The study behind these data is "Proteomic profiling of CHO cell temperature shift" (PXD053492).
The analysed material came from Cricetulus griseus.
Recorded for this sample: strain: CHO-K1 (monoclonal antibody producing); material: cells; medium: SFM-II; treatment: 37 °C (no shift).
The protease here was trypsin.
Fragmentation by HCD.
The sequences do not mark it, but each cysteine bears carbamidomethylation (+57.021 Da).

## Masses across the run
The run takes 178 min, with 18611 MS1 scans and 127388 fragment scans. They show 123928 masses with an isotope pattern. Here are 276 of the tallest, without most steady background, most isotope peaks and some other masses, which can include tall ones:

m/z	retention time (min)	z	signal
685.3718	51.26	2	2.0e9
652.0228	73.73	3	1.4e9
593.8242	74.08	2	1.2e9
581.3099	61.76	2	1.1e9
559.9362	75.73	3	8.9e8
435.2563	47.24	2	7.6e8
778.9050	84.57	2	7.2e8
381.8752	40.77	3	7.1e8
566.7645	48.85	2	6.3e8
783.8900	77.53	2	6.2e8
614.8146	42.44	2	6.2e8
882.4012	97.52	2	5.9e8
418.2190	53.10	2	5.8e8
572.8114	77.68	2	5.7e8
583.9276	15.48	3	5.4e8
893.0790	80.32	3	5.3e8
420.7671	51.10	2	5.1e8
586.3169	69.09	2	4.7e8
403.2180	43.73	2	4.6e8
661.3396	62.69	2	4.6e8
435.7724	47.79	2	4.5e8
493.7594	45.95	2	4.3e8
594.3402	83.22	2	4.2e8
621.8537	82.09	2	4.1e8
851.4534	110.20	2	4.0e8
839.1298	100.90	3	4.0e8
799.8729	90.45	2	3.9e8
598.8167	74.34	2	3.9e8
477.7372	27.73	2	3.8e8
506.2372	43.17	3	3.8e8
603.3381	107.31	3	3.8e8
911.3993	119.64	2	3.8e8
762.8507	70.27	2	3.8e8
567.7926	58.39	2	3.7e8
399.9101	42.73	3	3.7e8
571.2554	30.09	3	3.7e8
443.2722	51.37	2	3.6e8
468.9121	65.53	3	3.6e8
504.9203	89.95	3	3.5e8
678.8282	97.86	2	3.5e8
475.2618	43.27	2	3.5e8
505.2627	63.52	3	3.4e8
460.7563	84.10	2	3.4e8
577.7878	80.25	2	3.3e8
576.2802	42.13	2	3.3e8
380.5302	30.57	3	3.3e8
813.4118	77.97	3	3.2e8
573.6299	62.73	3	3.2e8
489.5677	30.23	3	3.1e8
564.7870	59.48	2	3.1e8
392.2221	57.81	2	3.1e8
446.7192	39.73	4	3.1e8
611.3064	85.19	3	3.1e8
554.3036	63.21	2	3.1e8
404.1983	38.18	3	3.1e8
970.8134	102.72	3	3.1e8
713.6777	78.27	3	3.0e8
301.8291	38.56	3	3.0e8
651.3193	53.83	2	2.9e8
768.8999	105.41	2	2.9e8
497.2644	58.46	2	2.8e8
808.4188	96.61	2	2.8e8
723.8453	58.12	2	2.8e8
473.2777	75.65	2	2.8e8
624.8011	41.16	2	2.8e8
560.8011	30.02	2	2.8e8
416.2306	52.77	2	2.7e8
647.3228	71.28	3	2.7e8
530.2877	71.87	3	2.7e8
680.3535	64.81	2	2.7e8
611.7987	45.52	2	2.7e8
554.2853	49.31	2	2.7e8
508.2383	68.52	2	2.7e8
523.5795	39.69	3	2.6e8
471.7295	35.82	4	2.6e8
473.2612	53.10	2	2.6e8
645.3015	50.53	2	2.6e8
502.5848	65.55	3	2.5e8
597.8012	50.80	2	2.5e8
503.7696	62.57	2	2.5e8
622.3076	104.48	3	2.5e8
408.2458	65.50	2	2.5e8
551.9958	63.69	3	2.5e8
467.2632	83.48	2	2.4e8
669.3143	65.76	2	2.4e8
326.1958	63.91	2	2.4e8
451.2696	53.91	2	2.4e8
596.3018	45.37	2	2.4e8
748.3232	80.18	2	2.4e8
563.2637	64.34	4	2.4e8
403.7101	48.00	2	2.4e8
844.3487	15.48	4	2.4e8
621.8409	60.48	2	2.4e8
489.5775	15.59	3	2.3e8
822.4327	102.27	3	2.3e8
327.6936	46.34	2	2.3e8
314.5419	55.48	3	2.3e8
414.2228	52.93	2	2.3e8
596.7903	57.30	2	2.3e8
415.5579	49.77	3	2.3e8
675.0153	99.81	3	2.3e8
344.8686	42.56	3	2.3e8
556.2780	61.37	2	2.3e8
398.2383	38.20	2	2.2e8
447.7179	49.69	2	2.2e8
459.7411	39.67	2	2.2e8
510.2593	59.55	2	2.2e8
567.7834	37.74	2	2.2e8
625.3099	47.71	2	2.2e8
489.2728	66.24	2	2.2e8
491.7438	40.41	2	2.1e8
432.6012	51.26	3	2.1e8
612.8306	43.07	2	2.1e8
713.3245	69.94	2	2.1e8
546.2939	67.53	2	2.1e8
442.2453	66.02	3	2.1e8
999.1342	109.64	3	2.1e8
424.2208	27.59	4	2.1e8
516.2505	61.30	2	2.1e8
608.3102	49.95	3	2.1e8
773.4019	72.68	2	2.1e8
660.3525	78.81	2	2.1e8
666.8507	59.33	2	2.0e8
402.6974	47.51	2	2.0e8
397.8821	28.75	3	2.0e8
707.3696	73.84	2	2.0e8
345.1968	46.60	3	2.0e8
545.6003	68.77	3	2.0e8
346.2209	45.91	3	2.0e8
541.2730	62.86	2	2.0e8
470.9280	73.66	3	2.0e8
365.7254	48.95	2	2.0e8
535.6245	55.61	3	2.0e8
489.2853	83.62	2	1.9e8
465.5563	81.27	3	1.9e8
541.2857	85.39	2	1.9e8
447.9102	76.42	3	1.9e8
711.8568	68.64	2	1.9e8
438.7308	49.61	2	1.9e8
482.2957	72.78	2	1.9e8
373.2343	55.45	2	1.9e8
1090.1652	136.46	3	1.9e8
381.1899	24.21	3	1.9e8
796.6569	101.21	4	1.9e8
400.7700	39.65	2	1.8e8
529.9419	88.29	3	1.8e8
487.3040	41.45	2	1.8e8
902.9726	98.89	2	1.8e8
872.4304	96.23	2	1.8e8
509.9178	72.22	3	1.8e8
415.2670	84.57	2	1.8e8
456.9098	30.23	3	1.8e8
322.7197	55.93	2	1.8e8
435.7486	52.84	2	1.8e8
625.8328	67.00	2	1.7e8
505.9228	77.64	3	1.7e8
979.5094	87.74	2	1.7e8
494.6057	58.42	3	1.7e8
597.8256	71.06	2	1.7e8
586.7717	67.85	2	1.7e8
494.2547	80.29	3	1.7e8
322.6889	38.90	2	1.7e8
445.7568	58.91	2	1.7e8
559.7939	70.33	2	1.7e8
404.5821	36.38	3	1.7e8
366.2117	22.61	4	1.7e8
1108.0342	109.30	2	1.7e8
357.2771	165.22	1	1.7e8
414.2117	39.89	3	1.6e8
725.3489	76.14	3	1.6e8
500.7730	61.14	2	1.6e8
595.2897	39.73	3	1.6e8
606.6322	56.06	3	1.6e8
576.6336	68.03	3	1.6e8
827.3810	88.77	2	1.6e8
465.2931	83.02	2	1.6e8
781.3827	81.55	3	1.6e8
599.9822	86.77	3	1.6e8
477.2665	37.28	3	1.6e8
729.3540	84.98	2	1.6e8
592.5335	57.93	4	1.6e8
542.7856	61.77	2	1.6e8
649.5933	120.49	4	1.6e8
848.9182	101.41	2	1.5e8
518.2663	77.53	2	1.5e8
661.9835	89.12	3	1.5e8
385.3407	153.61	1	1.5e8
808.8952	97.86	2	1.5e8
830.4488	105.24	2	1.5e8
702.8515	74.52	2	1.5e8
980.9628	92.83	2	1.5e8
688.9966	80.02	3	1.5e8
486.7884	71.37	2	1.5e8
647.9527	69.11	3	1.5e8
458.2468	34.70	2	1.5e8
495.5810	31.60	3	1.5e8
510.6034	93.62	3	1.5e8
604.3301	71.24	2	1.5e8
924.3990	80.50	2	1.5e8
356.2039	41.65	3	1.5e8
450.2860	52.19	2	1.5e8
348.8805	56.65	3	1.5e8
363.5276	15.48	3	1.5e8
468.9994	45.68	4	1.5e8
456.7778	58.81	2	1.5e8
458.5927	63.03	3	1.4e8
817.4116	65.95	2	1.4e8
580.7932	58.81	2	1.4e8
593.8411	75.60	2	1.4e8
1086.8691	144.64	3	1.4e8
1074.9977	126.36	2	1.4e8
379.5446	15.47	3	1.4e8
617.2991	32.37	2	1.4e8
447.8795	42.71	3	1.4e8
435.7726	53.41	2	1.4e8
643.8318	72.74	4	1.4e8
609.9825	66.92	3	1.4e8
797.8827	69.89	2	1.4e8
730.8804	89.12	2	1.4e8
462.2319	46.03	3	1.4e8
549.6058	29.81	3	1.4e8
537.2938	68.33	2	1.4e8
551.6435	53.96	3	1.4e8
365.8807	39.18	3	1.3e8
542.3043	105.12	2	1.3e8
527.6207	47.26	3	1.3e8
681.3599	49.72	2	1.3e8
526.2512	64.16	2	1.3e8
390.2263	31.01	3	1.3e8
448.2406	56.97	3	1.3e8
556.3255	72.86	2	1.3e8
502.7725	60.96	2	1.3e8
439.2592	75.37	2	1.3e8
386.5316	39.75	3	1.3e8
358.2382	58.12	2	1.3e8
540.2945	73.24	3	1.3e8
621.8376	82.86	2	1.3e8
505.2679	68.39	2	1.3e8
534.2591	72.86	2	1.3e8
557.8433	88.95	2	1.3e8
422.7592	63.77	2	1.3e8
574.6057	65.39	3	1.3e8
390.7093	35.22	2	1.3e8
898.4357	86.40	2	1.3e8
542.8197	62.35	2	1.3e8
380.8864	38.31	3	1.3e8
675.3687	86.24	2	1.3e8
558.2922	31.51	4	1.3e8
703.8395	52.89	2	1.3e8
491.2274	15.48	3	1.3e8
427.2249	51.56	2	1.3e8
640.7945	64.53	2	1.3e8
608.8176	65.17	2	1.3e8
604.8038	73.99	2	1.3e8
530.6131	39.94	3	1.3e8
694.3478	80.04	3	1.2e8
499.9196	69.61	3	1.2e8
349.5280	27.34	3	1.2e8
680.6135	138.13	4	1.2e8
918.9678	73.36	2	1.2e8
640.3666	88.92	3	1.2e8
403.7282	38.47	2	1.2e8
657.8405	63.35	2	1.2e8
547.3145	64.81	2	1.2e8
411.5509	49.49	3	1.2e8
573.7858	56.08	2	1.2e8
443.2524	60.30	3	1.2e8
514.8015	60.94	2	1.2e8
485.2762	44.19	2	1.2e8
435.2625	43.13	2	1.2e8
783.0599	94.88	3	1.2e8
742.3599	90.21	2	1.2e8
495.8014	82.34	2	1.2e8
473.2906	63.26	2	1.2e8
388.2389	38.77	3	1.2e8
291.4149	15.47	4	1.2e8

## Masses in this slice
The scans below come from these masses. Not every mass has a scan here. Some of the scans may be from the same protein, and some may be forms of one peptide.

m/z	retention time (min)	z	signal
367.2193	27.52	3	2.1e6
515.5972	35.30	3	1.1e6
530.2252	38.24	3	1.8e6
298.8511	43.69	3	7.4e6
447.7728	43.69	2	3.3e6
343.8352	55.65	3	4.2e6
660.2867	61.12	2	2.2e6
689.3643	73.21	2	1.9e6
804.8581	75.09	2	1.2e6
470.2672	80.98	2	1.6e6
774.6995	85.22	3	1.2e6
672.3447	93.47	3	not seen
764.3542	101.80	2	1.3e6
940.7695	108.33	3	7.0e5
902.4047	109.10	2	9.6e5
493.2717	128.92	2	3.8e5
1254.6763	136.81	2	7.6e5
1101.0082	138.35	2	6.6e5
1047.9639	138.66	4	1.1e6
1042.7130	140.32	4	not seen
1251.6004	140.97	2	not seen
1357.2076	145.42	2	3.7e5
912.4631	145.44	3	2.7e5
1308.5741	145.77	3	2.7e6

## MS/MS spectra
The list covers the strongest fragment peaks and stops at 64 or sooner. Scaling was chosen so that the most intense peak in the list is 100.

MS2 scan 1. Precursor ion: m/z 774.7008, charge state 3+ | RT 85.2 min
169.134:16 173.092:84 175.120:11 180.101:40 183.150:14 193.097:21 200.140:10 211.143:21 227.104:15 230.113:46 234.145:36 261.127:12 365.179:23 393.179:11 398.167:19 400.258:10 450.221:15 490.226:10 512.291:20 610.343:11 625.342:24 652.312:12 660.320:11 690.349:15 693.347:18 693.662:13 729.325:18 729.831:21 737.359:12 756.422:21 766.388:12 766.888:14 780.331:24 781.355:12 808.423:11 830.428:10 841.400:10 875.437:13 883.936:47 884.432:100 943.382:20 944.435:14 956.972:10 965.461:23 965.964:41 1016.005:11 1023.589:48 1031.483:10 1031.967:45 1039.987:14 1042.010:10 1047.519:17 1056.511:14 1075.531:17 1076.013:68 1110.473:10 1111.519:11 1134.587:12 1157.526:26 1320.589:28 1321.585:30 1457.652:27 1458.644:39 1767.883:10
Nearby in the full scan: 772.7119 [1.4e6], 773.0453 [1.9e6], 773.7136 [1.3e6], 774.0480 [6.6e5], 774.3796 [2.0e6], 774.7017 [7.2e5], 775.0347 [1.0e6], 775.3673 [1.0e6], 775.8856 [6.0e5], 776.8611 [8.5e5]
Peak assignments:
  234.145 y2
  450.221 y4
  780.331 y7
  943.382 y8
  1157.526 y10
  1320.589 y11
  1457.652 y12
  729.325 y12++
  883.936 y15++
  965.461 y16++
  173.092 b2
  230.113 b3
  393.179 b4
  766.388 b7
  690.349 b12++
  875.437 y15-NH3++
  365.179 a4
  729.831 y12++ 13C
  965.964 y16++ 13C
  1321.585 y11 13C
  1458.644 y12 13C
Candidate: TAGYYPLVHYTLYSQDTDSK, probability 99%
Protein: 5'-nucleotidase domain-containing protein 1 (Nt5dc1, A0A8C2MJB2)

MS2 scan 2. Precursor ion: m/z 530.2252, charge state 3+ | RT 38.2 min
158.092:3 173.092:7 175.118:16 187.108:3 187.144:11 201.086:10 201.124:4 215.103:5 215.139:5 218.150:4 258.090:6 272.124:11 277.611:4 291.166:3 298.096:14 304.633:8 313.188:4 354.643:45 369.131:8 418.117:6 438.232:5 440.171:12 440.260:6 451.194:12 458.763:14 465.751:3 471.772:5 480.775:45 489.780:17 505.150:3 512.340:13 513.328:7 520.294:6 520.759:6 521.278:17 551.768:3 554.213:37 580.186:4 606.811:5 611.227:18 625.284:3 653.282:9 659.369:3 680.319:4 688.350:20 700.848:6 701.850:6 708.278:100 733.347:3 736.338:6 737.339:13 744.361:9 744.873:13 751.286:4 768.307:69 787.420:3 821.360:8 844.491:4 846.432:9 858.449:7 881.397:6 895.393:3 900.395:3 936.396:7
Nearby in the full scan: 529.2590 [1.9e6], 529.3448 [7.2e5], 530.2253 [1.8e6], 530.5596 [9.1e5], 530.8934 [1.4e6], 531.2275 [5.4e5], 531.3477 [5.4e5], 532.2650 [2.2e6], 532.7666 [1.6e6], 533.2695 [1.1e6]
Peak assignments:
  291.166 y3
  451.194 y4
  611.227 y5
  708.278 y6
  354.643 y6++
  821.360 y7
  936.396 y8
  298.096 b2
  369.131 b3
  440.171 b4
  554.213 b5
  277.611 b5++
  653.282 b6
  768.307 b7
  881.397 b8
  187.108 y2-NH3
  751.286 b7-NH3
  625.284 a6
  215.103 VD internal
  258.090 PC internal
  505.150 PCCS internal
Candidate: HCAANVDIPCCSGK, probability 99%
Protein: 5'-nucleotidase domain-containing protein 1 (Nt5dc1, A0A8C2MJB2)

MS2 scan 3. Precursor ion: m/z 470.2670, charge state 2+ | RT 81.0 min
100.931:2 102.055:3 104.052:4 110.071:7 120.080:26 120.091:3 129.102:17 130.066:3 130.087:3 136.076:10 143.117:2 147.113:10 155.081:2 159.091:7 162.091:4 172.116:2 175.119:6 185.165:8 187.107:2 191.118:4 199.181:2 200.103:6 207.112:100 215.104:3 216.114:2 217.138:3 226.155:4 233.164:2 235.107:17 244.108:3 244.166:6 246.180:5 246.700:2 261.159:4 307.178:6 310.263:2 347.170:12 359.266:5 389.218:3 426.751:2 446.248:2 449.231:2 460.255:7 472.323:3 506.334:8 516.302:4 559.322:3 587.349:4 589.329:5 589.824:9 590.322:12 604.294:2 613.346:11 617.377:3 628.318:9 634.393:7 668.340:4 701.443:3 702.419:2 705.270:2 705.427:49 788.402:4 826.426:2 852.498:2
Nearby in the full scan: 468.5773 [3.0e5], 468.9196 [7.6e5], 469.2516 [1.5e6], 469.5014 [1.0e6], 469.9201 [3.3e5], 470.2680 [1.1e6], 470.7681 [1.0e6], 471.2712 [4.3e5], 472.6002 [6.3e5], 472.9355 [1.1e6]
Peak assignments:
  147.113 y1
  246.180 y2
  359.266 y3
  506.334 y4
  634.393 y5
  705.427 y6
  852.498 y7
  426.751 y7++
  235.107 b2
  129.102 y1-H2O
  130.087 y1-NH3
  207.112 a2
  200.103 AQ internal
  233.164 FL-CO internal
  261.159 FL internal
  347.170 FAQ internal
  389.218 QFL internal
  460.255 AQFL internal
  120.080 Imm-F
Candidate: SFAQFLVK, probability 99%
Protein: 5'-nucleotidase domain-containing protein 1 (Nt5dc1, A0A8C2MJB2)

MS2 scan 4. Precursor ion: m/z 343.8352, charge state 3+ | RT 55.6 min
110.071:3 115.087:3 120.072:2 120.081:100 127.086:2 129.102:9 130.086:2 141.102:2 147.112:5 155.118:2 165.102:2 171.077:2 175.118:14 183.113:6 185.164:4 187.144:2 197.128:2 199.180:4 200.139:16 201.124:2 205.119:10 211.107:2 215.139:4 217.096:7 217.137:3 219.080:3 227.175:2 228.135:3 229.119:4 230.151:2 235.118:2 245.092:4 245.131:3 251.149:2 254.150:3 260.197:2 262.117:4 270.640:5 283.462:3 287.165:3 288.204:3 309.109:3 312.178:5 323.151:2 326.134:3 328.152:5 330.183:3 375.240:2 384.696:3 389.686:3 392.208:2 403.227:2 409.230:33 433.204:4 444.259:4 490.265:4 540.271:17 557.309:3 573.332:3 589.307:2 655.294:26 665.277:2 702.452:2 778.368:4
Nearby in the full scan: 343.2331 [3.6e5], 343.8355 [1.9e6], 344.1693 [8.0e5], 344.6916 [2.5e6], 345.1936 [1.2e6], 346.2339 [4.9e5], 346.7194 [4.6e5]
Peak assignments:
  175.118 y1
  312.178 y2
  409.230 y3
  205.119 y3++
  540.271 y4
  270.640 y4++
  655.294 y5
  328.152 y5++
  384.696 y6++
  262.117 b2
  433.204 y7-NH3++
  245.092 b2-NH3
  200.139 NI-CO internal
  201.124 ID-CO internal
  228.135 NI internal
  229.119 ID internal
  235.118 PH internal
  110.071 Imm-H
  120.081 Imm-F
Candidate: FNIDMPHR, probability 99%
Protein: protein kinase C (Prkcd, A0A9J7F2F1)

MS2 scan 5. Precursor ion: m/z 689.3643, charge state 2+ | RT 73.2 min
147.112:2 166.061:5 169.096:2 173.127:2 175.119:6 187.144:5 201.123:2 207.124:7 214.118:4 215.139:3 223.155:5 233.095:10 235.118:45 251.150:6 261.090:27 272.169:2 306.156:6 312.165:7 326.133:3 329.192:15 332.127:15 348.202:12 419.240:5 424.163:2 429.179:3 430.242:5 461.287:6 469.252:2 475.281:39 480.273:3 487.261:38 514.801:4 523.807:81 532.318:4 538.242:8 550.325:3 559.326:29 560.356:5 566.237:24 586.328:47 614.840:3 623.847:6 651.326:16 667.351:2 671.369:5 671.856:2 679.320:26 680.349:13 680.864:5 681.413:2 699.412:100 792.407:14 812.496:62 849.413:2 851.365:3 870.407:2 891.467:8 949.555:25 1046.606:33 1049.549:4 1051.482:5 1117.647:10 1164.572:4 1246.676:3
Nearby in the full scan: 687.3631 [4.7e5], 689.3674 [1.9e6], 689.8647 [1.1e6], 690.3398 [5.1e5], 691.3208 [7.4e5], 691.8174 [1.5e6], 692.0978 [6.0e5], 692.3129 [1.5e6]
Peak assignments:
  175.119 y1
  329.192 y3
  430.242 y4
  487.261 y5
  586.328 y6
  699.412 y7
  812.496 y8
  949.555 y9
  475.281 y9++
  1046.606 y10
  523.807 y10++
  1117.647 y11
  559.326 y11++
  1246.676 y12
  623.847 y12++
  261.090 b2
  332.127 b3
  429.179 b4
  566.237 b5
  679.320 b6
  792.407 b7
  891.467 b8
  1049.549 b10
  312.165 y3-NH3
  469.252 y5-H2O
  514.801 y10-H2O++
  550.325 y11-H2O++
  614.840 y12-H2O++
  233.095 a2
  538.242 a5
  651.326 a6
  169.096 AP internal
  207.124 PH-CO internal
  223.155 HI-CO internal
  235.118 PH internal
  251.150 HI internal
  306.156 APH internal
  348.202 PHI internal
  419.240 APHI internal
  461.287 PHII internal
  560.356 PHIIV internal
Candidate: MEAPHIIVGTPGR, probability 99%
Protein: RNA helicase (LOC100769812, A0A8C2LSK1)

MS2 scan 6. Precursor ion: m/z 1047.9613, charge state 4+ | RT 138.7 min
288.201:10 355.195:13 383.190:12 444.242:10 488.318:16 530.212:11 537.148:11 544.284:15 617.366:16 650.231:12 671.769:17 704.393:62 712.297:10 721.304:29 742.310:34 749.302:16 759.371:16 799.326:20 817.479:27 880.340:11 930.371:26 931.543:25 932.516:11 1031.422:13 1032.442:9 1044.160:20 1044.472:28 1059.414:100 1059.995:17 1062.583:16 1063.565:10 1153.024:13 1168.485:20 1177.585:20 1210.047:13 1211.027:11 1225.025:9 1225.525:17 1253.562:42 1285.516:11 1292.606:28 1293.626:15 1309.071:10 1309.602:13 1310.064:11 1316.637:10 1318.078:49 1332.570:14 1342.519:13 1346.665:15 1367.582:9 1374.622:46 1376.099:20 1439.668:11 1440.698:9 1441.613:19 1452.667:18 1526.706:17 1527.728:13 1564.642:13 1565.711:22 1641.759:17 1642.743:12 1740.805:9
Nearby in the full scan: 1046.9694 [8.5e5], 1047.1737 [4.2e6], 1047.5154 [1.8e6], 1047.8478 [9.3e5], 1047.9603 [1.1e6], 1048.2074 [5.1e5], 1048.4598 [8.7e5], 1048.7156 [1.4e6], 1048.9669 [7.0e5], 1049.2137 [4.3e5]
Peak assignments:
  288.201 y2
  488.318 y4
  617.366 y5
  704.393 y6
  817.479 y7
  1177.585 y10
  1292.606 y11
  1439.668 y12
  1526.706 y13
  1641.759 y14
  1740.805 y15
  1059.995 y18++
  1153.024 y19++
  1210.047 y20++
  1253.562 y21++
  1318.078 y22++
  1374.622 y23++
  1452.667 y25++
  1565.711 y27++
  742.310 b7
  799.326 b8
  930.371 b9
  1059.414 b10
  530.212 b10++
  1285.516 b12
  1342.519 b13
  671.769 b13++
  1441.613 b14
  721.304 b14++
  1168.485 b21++
  1225.025 b22++
  1309.071 y22-H2O++
  712.297 b14-H2O++
  1031.422 a10
  383.190 PEGV internal
  1225.525 b22++ 13C
Candidate: SRDNGPDGMEPEGVIESNWNEIVDSFDDMNLSESLLR with a sodium ion in place of a proton (+21.982 Da) (unlocalised), probability 90%
Protein: RNA helicase (LOC100769812, A0A8C2LSK1)

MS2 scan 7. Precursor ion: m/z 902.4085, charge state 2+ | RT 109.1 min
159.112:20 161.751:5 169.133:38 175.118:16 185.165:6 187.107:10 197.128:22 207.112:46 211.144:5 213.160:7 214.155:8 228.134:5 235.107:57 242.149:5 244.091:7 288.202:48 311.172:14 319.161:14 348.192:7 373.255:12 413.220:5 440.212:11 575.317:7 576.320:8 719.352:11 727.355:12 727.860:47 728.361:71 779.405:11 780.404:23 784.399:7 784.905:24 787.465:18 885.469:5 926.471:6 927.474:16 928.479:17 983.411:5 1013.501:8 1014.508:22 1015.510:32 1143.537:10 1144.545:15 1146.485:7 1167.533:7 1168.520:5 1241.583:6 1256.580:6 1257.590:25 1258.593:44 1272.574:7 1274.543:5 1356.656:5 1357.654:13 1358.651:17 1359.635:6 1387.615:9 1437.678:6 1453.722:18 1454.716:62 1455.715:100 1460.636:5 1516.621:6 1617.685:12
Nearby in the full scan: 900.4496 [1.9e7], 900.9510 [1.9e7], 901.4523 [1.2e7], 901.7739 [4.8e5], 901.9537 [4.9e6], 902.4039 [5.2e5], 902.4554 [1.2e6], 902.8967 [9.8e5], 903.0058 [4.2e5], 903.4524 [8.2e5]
Peak assignments:
  983.411 y8
  1146.485 y9
  1274.543 y10
  1460.636 y12
  213.160 b2
  413.220 b4-H2O
  185.165 a2
Candidate: VLMSVQYFLEDGDCK, probability 75% or anything else, probability 25%
Protein: protein kinase C (Prkcd, A0A9J7F2F1), if the peptide is right

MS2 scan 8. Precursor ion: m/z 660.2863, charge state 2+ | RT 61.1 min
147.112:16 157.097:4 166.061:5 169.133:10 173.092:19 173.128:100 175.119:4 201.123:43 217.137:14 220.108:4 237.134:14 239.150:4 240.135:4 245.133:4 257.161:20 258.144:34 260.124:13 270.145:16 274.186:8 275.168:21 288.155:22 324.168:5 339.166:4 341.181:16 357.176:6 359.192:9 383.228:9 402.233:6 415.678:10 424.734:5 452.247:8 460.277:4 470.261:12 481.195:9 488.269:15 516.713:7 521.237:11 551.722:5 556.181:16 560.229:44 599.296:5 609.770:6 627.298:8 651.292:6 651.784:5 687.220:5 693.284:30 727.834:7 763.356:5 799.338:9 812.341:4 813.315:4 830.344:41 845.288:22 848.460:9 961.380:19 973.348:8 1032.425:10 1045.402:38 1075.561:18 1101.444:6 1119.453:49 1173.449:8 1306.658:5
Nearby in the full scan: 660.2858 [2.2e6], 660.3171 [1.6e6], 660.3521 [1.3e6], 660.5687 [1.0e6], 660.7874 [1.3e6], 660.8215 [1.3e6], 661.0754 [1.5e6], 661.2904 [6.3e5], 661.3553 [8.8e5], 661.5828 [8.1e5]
Peak assignments:
  147.112 y1
  275.168 y2
  521.237 y4
  693.284 y6
  830.344 y7
  415.678 y7++
  961.380 y8
  481.195 y8++
  1032.425 y9
  516.713 y9++
  1119.453 y10
  560.229 y10++
  609.770 y11++
  201.123 b2
  288.155 b3
  359.192 b4
  799.338 b8
  1045.402 b10
  257.161 y2-H2O
  258.144 y2-NH3
  812.341 y7-H2O
  813.315 y7-NH3
  1101.444 y10-H2O
  551.722 y10-NH3++
  270.145 b3-H2O
  341.181 b4-H2O
  173.128 a2
Candidate: TVSAMHGDMDQK, probability 99%
Protein: RNA helicase (LOC100769812, A0A8C2LSK1)

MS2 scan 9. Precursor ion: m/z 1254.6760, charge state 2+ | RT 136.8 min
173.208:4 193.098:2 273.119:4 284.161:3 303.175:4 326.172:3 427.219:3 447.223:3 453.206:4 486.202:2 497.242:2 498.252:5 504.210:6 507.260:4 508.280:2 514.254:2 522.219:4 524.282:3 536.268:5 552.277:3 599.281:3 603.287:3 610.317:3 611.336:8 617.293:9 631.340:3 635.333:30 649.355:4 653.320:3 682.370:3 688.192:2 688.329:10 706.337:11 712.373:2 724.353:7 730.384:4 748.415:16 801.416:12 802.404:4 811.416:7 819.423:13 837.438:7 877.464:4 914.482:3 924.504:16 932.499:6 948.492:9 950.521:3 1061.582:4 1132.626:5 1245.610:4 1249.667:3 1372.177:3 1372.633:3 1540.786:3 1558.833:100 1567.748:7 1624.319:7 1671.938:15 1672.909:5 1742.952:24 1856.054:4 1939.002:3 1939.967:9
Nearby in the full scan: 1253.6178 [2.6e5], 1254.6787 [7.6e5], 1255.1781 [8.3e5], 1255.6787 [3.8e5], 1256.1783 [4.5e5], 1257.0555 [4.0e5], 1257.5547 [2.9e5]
Peak assignments:
  635.333 y5
  748.415 y6
  877.464 y7
  948.492 y8
  1061.582 y9
  1132.626 y10
  631.340 y11++
  1558.833 y14
  1671.938 y15
  1742.952 y16
  1856.054 y17
  552.277 b5
  653.320 b6
  837.438 b8
  950.521 b9
  284.161 b3-H2O
  447.223 b4-H2O
  819.423 b8-H2O
  932.499 b9-H2O
  326.172 PLD internal
  427.219 PSLE internal
  611.336 PSLEAI internal
Candidate: ISTYSTIAIPSLEAIAELPLDYK, probability 99%
Protein: 5'-nucleotidase domain-containing protein 1 (Nt5dc1, A0A8C2MJB2)

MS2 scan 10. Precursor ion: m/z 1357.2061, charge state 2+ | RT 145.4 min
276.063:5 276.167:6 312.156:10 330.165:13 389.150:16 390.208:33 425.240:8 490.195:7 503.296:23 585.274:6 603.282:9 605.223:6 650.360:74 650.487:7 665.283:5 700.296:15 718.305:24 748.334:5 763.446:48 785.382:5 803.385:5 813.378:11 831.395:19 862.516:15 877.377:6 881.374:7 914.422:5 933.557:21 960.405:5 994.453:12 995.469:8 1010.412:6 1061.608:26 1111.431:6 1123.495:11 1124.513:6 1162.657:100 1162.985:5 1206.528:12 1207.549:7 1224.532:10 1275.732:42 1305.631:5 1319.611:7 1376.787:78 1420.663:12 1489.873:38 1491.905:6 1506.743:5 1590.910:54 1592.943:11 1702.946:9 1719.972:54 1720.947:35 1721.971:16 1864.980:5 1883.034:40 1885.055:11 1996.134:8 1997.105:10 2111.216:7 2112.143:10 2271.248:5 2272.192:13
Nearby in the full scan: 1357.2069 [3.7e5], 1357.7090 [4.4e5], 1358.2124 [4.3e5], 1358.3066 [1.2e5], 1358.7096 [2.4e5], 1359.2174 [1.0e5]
Peak assignments:
  276.167 y2
  390.208 y3
  503.296 y4
  650.360 y5
  763.446 y6
  862.516 y7
  933.557 y8
  1061.608 y9
  1162.657 y10
  1275.732 y11
  1376.787 y12
  1489.873 y13
  1590.910 y14
  1719.972 y15
  1883.034 y16
  1996.134 y17
  330.165 b3
  603.282 b5
  718.305 b6
  831.395 b7
  994.453 b8
  1123.495 b9
  1224.532 b10
  1702.946 y15-NH3
  312.156 b3-H2O
  425.240 b4-H2O
  585.274 b5-H2O
  700.296 b6-H2O
  813.378 b7-H2O
  1206.528 b10-H2O
  1319.611 b11-H2O
  1420.663 b12-H2O
  276.063 CD internal
  389.150 LCD internal
  490.195 DTLC internal
Candidate: LDTLCDLYETLTITQAVIFLNTR, probability 50% or LDTLCDLYETLTITQAVIFINTR, probability 50%
Protein: RNA helicase (LOC100769812, A0A8C2LSK1)

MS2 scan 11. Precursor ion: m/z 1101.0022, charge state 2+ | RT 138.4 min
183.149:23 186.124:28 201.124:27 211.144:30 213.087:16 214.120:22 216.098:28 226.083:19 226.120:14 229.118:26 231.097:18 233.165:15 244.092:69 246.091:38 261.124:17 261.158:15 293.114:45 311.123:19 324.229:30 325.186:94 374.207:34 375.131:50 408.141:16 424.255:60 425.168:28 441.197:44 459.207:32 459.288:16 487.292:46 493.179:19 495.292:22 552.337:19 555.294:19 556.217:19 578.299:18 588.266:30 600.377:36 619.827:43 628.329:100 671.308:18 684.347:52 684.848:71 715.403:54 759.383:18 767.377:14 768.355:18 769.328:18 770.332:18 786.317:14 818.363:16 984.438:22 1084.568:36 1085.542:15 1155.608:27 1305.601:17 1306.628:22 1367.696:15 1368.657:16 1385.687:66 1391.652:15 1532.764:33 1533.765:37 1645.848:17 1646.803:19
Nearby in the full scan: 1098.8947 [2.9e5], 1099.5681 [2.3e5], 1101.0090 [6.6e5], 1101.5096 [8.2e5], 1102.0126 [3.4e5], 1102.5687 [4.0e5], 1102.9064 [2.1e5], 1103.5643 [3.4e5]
Peak assignments:
  628.329 y6
  759.383 y7
  229.118 b2
  459.207 b4
  769.328 b6
  984.438 b8
  441.197 b4-H2O
  588.266 b5-H2O
  201.124 a2
Candidate: DIETFYNTSIEEMPLNVAD, probability 80% or anything else, probability 20%
Protein: RNA helicase (LOC100769812, A0A8C2LSK1), if the peptide is right

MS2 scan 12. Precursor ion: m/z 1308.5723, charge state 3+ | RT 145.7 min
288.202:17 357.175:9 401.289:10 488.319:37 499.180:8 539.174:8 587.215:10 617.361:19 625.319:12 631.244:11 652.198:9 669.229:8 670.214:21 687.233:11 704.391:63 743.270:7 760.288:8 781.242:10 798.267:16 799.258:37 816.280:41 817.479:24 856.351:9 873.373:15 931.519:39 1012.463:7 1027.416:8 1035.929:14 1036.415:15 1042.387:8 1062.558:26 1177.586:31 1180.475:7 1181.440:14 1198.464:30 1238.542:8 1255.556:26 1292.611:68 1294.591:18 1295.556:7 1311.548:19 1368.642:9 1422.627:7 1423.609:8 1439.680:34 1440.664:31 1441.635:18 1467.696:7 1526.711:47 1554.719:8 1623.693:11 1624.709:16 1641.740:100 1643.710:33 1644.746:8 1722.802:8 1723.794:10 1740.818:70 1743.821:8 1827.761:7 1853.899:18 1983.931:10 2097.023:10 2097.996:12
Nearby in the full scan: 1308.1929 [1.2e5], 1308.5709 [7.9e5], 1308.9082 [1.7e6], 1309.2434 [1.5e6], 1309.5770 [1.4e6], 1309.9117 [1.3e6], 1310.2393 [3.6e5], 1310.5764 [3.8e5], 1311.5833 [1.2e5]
Relative to scan 6, this peptide measures about 265.12 Da lighter. Shared peaks include that scan's y6, y7, y10, y11, y12, y13, y14 and y15.
Peak assignments:
  288.202 y2
  401.289 y3
  488.319 y4
  617.361 y5
  704.391 y6
  817.479 y7
  931.519 y8
  1062.558 y9
  1177.586 y10
  1292.611 y11
  1439.680 y12
  1526.711 y13
  1641.740 y14
  1740.818 y15
  1853.899 y16
  1554.719 y27++
  499.180 b5
  687.233 b7
  816.280 b8
  1042.387 b10
  1198.464 b12
  1311.548 b13
  1827.761 b17
  1624.709 y14-NH3
  1722.802 y15-H2O
  1723.794 y15-NH3
  539.174 b6-NH3
  669.229 b7-H2O
  670.214 b7-NH3
  798.267 b8-H2O
  799.258 b8-NH3
  1181.440 b12-NH3
  357.175 NEI internal
  625.319 PEGVIE internal
Candidate: DNGPDGMEPEGVIESNWNEIVDSFDDMNLSESLLR, probability 99%
Protein: RNA helicase (LOC100769812, A0A8C2LSK1)

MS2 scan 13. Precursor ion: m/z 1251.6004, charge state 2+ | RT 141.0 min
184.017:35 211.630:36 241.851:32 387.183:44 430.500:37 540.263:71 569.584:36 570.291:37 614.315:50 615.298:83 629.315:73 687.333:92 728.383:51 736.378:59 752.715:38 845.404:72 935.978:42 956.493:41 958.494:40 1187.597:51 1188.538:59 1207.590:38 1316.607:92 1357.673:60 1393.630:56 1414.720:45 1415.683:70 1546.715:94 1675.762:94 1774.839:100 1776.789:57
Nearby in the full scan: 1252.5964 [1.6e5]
Peak assignments:
  540.263 y4
  687.333 y5
  845.404 y7
  958.494 y8
  1316.607 y11
  1415.683 y12
  1546.715 y13
  1675.762 y14
  1774.839 y15
  629.315 b6
  728.383 b7
  956.493 b9
Candidate: ISAEVEVVEMVENDISAFTYEK, probability 90%
Protein: Solute carrier family 12 member 7 isoform X3 (Slc12a7, A0A8C2M7G0)

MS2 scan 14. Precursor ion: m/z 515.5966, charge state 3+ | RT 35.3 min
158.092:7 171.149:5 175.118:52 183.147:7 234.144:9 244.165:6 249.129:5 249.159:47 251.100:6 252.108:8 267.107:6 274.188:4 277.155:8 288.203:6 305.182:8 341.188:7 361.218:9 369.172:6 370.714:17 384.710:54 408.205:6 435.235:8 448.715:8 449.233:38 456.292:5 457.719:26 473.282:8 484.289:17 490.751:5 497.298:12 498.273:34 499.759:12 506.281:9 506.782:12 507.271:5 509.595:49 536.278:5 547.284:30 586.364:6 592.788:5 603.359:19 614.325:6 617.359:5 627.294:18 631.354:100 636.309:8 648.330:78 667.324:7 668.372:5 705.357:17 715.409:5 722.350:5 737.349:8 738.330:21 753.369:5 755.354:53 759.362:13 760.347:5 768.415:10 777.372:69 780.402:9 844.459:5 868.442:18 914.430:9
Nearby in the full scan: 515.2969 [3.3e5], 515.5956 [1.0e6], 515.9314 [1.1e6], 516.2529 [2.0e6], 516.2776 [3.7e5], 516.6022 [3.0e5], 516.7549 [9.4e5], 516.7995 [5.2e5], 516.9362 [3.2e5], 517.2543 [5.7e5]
Peak assignments:
  175.118 y1
  274.188 y2
  361.218 y3
  547.284 y5
  648.330 y6
  777.372 y7
  914.430 y8
  457.719 y8++
  484.289 b4
  631.354 b5
  768.415 b6
  384.710 b6++
  449.233 b7++
  499.759 b8++
  592.788 b10++
  636.309 b11++
  158.092 y1-NH3
  759.362 y7-H2O
  760.347 y7-NH3
  448.715 y8-H2O++
  614.325 b5-NH3
  490.751 b8-H2O++
  627.294 b11-H2O++
  456.292 a4
  603.359 a5
  509.595 parent-H2O+++
  267.107 HE internal
Candidate: RVEVFHETGESVR, probability 99%
Protein: WD repeat-containing protein 76 (Wdr76, A0A9J7G8W8)

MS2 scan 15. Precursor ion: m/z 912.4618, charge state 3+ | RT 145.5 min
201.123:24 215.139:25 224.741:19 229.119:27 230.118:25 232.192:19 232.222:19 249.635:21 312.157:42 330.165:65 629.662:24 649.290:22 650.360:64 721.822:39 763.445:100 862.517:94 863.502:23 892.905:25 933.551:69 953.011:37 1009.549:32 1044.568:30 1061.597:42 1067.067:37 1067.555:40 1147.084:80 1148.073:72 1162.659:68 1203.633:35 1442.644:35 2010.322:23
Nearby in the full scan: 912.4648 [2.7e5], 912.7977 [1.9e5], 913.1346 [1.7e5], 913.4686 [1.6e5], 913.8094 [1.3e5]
Peak assignments:
  650.360 y5
  763.445 y6
  862.517 y7
  933.551 y8
  1061.597 y9
  1162.659 y10
  953.011 y16++
  1009.549 y17++
  1067.067 y18++
  1147.084 y19++
  1203.633 y20++
  229.119 b2
  330.165 b3
  1044.568 y9-NH3
  312.157 b3-H2O
  1442.644 b12-H2O
  201.123 a2
  215.139 TL internal
Candidate: LDTLCDLYETLTITQAVIFLNTR + a sodium ion in place of a proton (+21.982 Da) (site open), probability 45% or LDTLCDLYETLTITQAVIFINTR + a sodium ion in place of a proton (+21.982 Da) (site open), probability 45%
Protein: RNA helicase (LOC100769812, A0A8C2LSK1)

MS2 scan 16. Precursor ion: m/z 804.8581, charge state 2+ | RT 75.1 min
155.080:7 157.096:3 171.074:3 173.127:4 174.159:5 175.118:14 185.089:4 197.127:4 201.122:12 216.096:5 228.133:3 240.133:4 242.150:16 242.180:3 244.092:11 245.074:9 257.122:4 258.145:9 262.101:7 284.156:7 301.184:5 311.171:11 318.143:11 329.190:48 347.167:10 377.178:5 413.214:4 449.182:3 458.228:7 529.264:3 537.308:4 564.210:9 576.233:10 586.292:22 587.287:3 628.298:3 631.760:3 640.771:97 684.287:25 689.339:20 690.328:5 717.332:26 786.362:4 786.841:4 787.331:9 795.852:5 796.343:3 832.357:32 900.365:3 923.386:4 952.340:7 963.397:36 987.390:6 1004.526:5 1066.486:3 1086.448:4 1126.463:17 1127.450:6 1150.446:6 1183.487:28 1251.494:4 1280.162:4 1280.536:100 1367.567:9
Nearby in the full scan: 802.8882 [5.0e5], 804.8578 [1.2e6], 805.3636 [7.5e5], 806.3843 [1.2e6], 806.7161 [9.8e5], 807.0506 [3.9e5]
Peak assignments:
  175.118 y1
  329.190 y3
  586.292 y6
  717.332 y7
  832.357 y8
  963.397 y9
  1126.463 y10
  1183.487 y11
  640.771 y12++
  1367.567 y13
  684.287 y13++
  242.150 b3
  1280.536 b13
  631.760 y12-H2O++
  311.171 b4-H2O
  795.852 parent-H2O++
  796.343 parent-NH3++
  155.080 PG internal
  173.127 LS-CO internal
  201.122 LS internal
  240.133 GLS-H2O internal
  258.145 GLS internal
  318.143 PGY internal
  449.182 PGYM internal
  564.210 PGYMD internal
Candidate: AGLSPGYMDMGAEPGR, probability 99%
Protein: Lysophosphatidylcholine acyltransferase 4 (Lpcat4, A0A3L7HFB2)

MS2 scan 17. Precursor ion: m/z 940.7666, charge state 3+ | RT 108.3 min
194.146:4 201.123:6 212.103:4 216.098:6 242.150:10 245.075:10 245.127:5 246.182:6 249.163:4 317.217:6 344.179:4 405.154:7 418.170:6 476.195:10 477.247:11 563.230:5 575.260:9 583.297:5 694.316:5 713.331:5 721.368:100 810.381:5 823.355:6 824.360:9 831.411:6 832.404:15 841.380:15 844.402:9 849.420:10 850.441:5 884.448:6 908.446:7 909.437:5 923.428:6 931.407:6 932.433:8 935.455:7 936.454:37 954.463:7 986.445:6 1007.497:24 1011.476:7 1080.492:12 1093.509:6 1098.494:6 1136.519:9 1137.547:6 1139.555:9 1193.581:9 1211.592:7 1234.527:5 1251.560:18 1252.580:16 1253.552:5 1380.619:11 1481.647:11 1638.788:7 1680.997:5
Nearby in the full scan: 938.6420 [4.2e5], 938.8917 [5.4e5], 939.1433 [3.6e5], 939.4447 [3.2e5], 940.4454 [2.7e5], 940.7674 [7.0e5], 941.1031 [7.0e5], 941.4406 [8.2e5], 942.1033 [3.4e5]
Peak assignments:
  246.182 y2
  317.217 y3
  477.247 y4
  721.368 y6
  849.420 y7
  936.454 y8
  1007.497 y9
  1136.519 y10
  1251.560 y11
  1380.619 y12
  1481.647 y13
  201.123 b2
  841.380 b7
  954.463 b8
  1011.476 b9
  1098.494 b10
  1211.592 b11
  832.404 y7-NH3
  1234.527 y11-NH3
  694.316 b6-H2O
  823.355 b7-H2O
  824.360 b7-NH3
  1080.492 b10-H2O
  1193.581 b11-H2O
  216.098 SQ internal
  242.150 LQ internal
  245.075 ED internal
  245.127 PF internal
  476.195 PFCA internal
  575.260 PFCAV internal
Candidate: ISFNSYELGSLQTEDEASQPFCAVK, probability 99%
Protein: protein kinase C (Prkcd, A0A9J7F2F1)

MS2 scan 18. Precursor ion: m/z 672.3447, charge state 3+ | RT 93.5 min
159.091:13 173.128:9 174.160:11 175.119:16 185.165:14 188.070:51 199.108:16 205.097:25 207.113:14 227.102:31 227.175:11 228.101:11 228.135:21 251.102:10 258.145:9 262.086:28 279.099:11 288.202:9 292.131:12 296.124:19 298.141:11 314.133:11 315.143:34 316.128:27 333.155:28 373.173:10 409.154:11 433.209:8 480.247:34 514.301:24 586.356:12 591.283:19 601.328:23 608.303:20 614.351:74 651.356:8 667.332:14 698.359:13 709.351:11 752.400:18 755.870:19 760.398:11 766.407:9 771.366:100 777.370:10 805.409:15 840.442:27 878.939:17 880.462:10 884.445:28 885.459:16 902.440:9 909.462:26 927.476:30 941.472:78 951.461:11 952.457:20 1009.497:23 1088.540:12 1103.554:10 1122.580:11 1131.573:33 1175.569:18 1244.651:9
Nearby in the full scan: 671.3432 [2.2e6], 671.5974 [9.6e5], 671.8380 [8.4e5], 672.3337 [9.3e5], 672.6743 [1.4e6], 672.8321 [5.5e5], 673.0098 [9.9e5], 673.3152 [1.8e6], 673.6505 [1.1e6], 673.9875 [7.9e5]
Peak assignments:
  480.247 y4
  608.303 y5
  771.366 y6
  884.445 y7
  941.472 y8
  1088.540 y9
  1175.569 y10
  614.351 b6
  840.442 b8
  927.476 b9
  1131.573 b11
  1244.651 b12
  258.145 y2-H2O
  591.283 y5-NH3
  909.462 b9-H2O
  586.356 a6
  199.108 PE-CO internal
  205.097 FG internal
  227.102 PE internal
  292.131 YQ internal
  296.124 PES-H2O internal
  314.133 PES internal
  333.155 QGF internal
  373.173 LDSG internal
Candidate: KLDSGLPESFGIYQGFEK, probability 90%
Protein: protein kinase C (Prkcd, A0A9J7F2F1)
Likely co-fragmented peptide: TCFVDCLIEQTHPEIR (3+, m/z 673.31): y1 175.119, b2 262.086, y2 288.202, b3 409.154, y4 514.301, y5 651.356, y6 752.400, y7 880.462

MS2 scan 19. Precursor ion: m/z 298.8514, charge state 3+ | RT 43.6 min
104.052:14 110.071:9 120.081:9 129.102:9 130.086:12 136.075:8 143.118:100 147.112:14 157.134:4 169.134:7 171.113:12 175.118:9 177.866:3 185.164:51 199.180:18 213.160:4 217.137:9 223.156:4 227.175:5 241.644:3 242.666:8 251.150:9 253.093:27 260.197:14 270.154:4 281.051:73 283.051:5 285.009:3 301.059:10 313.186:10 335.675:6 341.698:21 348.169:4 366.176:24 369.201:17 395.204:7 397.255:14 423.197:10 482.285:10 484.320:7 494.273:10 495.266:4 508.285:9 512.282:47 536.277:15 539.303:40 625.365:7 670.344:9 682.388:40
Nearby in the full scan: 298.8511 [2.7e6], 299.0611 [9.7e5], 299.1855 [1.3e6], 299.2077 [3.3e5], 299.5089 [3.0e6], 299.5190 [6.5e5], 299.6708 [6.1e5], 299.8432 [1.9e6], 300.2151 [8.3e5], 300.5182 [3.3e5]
Peak assignments:
  147.112 y1
  260.197 y2
  397.255 y3
  512.282 y4
  625.365 y5
  313.186 y5++
  682.388 y6
  341.698 y6++
  213.160 b2
  129.102 y1-H2O
  130.086 y1-NH3
  494.273 y4-H2O
  185.164 a2
  366.176 IDH internal
  423.197 GIDH internal
  110.071 Imm-H
Candidate: VIGIDHIK, probability 99%
Protein: Protein-L-isoaspartate O-methyltransferase (H671_2g5640, A0A061IK25)
Likely co-fragmented peptide: LIMGIGHR (3+, m/z 299.51): y1 175.118, b2 227.175, y3 369.201, y4 482.285, y5 539.303, y6 670.344

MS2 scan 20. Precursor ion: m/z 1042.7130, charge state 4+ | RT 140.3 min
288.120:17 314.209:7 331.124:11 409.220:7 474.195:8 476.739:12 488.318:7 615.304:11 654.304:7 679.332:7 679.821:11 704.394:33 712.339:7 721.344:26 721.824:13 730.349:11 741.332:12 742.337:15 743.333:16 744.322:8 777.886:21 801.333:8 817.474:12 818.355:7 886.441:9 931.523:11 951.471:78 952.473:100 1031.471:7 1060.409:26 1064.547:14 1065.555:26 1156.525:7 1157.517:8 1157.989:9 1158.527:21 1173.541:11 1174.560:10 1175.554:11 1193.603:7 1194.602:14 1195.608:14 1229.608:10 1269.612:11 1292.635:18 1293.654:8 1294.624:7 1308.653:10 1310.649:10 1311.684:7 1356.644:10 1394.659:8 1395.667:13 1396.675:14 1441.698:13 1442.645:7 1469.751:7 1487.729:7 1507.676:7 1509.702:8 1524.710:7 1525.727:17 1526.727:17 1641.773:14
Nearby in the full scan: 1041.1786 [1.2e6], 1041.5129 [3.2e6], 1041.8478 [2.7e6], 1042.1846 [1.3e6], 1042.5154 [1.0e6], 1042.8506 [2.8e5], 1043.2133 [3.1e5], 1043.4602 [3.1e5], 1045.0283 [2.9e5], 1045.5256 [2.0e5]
Compared with scan 6, the neutral mass is about 20.99 Da lighter. Recurring here: that scan's y4, y6, y7, y11, y13 and y14. Shifted by that mass, divided by the ion's charge: scan 6's b21++ to 1157.989.
Peak assignments:
  488.318 y4
  704.394 y6
  817.474 y7
  931.523 y8
  1292.635 y11
  1526.727 y13
  1641.773 y14
  1441.698 y25++
  474.195 b4
  1060.409 b10
  1157.989 b21++
  1509.702 y13-NH3
Candidate: SRDN(+0.98)GPDGMEPEGVIESNWNEIVDSFDDMNLSESLLR, probability 85% or anything else, probability 15%
Protein: RNA helicase (LOC100769812, A0A8C2LSK1)

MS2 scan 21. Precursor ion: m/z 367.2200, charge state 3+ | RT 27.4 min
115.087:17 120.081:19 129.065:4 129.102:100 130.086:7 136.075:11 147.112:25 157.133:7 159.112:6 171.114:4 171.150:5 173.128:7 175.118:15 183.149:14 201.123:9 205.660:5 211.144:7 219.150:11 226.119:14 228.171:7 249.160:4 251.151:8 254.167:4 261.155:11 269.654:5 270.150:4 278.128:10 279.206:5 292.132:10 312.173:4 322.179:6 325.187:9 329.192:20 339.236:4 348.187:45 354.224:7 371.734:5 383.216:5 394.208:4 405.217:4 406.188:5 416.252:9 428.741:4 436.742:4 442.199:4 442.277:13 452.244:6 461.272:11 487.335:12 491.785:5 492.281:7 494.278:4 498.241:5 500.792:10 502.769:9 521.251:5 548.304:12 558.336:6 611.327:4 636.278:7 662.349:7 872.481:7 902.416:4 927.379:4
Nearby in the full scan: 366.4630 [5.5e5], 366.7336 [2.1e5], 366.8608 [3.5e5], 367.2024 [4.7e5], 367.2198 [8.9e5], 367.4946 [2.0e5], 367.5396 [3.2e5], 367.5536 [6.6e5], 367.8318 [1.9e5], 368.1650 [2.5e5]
Peak assignments:
  147.112 y1
  261.155 y2
  348.187 y3
  461.272 y4
  548.304 y5
  662.349 y6
  872.481 y8
  436.742 y8++
  500.792 y9++
  228.171 b2
  129.102 y1-H2O
  130.086 y1-NH3
  491.785 y9-H2O++
  492.281 y9-NH3++
  211.144 b2-NH3
  325.187 PLN internal
  339.236 KPL internal
Candidate: VKPLNSLSNK, probability 99%
Protein: 5'-nucleotidase domain-containing protein 1 (Nt5dc1, A0A8C2MJB2)

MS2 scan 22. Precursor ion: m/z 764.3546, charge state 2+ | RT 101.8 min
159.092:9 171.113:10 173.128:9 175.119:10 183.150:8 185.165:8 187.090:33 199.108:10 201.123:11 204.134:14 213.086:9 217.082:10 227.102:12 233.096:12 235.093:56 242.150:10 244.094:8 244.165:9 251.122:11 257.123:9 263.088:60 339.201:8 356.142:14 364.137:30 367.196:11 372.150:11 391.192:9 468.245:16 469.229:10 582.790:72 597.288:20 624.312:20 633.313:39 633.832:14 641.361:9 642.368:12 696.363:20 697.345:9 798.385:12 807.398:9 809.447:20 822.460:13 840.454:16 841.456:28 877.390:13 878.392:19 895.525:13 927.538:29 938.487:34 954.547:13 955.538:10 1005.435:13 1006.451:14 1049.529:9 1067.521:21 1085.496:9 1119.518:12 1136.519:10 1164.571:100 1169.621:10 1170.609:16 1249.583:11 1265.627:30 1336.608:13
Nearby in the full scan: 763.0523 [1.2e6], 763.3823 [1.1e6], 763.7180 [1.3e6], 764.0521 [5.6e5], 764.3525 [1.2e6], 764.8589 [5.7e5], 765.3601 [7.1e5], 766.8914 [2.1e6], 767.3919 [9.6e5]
Peak assignments:
  204.134 y2
  367.196 y3
  468.245 y4
  597.288 y5
  696.363 y6
  809.447 y7
  938.487 y8
  1067.521 y9
  1164.571 y10
  582.790 y10++
  1265.627 y11
  633.313 y11++
  263.088 b2
  364.137 b3
  1049.529 y9-H2O
  624.312 y11-H2O++
  235.093 a2
  171.113 TP-CO internal
  199.108 TP internal
  227.102 PE internal
  233.096 MT internal
  356.142 PEE internal
  469.229 PEEL internal
Candidate: MMTPEELVETYGK, probability 99%
Protein: 5'-nucleotidase domain-containing protein 1 (Nt5dc1, A0A8C2MJB2)
Likely co-fragmented peptide: IRELEAQISELQEDLESER (3+, m/z 763.05): y1 175.119, y3 391.192, b5 641.361, b7 840.454, y7 877.390, b10 1169.621

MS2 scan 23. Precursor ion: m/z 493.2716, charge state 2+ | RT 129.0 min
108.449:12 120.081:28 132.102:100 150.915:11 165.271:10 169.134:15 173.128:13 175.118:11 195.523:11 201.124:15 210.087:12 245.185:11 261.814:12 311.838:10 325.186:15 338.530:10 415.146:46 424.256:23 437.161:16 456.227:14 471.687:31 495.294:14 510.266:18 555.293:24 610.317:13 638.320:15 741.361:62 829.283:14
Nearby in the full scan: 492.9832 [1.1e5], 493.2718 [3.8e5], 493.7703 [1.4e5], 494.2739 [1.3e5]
Peak assignments:
  132.102 y1
  245.185 y2
  456.227 b4
  555.293 b5
  741.361 b7
  325.186 PLN internal
  424.256 PLNV internal
  495.294 PLNVA internal
  610.317 PLNVAD internal
Candidate: MPLNVADLI, probability 98%
Protein: RNA helicase (LOC100769812, A0A8C2LSK1)

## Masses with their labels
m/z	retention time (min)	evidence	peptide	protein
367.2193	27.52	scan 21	VKPLNSLSNK	Nt5dc1
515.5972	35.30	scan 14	RVEVFHETGESVR	Wdr76
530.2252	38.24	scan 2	HCAANVDIPCCSGK	Nt5dc1
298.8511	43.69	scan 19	VIGIDHIK	Protein-L-isoaspartate O-methyltransferase (A0A061IK25)
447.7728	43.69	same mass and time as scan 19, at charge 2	VIGIDHIK	Protein-L-isoaspartate O-methyltransferase (A0A061IK25)
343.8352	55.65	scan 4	FNIDMPHR	Prkcd
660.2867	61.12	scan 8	TVSAMHGDMDQK	RNA helicase (A0A8C2LSK1)
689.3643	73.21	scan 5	MEAPHIIVGTPGR	RNA helicase (A0A8C2LSK1)
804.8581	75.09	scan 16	AGLSPGYMDMGAEPGR	Lpcat4
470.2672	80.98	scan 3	SFAQFLVK	Nt5dc1
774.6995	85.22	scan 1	TAGYYPLVHYTLYSQDTDSK	Nt5dc1
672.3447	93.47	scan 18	KLDSGLPESFGIYQGFEK	Prkcd
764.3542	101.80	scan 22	MMTPEELVETYGK	Nt5dc1
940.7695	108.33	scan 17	ISFNSYELGSLQTEDEASQPFCAVK	Prkcd
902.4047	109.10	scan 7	VLMSVQYFLEDGDCK (uncertain)	Prkcd, if the peptide is right
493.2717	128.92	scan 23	MPLNVADLI	RNA helicase (A0A8C2LSK1)
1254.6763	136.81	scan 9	ISTYSTIAIPSLEAIAELPLDYK	Nt5dc1
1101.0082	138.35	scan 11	DIETFYNTSIEEMPLNVAD (uncertain)	RNA helicase (A0A8C2LSK1), if the peptide is right
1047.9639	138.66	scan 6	SRDNGPDGMEPEGVIESNWNEIVDSFDDMNLSESLLR with a sodium ion in place of a proton (+21.982 Da) (unlocalised)	RNA helicase (A0A8C2LSK1)
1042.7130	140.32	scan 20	SRDN(+0.98)GPDGMEPEGVIESNWNEIVDSFDDMNLSESLLR	RNA helicase (A0A8C2LSK1)
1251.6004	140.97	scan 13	ISAEVEVVEMVENDISAFTYEK	Slc12a7
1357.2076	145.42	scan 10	LDTLCDLYETLTITQAVIFLNTR (I or L uncertain)	RNA helicase (A0A8C2LSK1)
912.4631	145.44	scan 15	LDTLCDLYETLTITQAVIFLNTR with a sodium ion in place of a proton (+21.982 Da); the site is not settled (I or L uncertain)	RNA helicase (A0A8C2LSK1)
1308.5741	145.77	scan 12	DNGPDGMEPEGVIESNWNEIVDSFDDMNLSESLLR	RNA helicase (A0A8C2LSK1)

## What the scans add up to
- Scans 1, 2, 3, 9, 21 and 22: 6 peptides of 5'-nucleotidase domain-containing protein 1 (Nt5dc1, A0A8C2MJB2). These scans cover residues 36-43, 93-105, 116-129, 367-376, 404-426 and 437-456 of its 462 residues.
- Scans 4, 17 and 18: 3 peptides of protein kinase C (Prkcd, A0A9J7F2F1). These scans cover residues 7-31, 225-232 and 301-318 of its 702 residues. Scan 7 may belong here too.
- Scans 5, 6, 8, 10, 12, 15, 20 and 23: 6 peptides of RNA helicase (LOC100769812, A0A8C2LSK1). These scans cover residues 9-45, 149-161, 260-282, 298-309 and 398-406 of its 406 residues. Scan 11 may belong here too.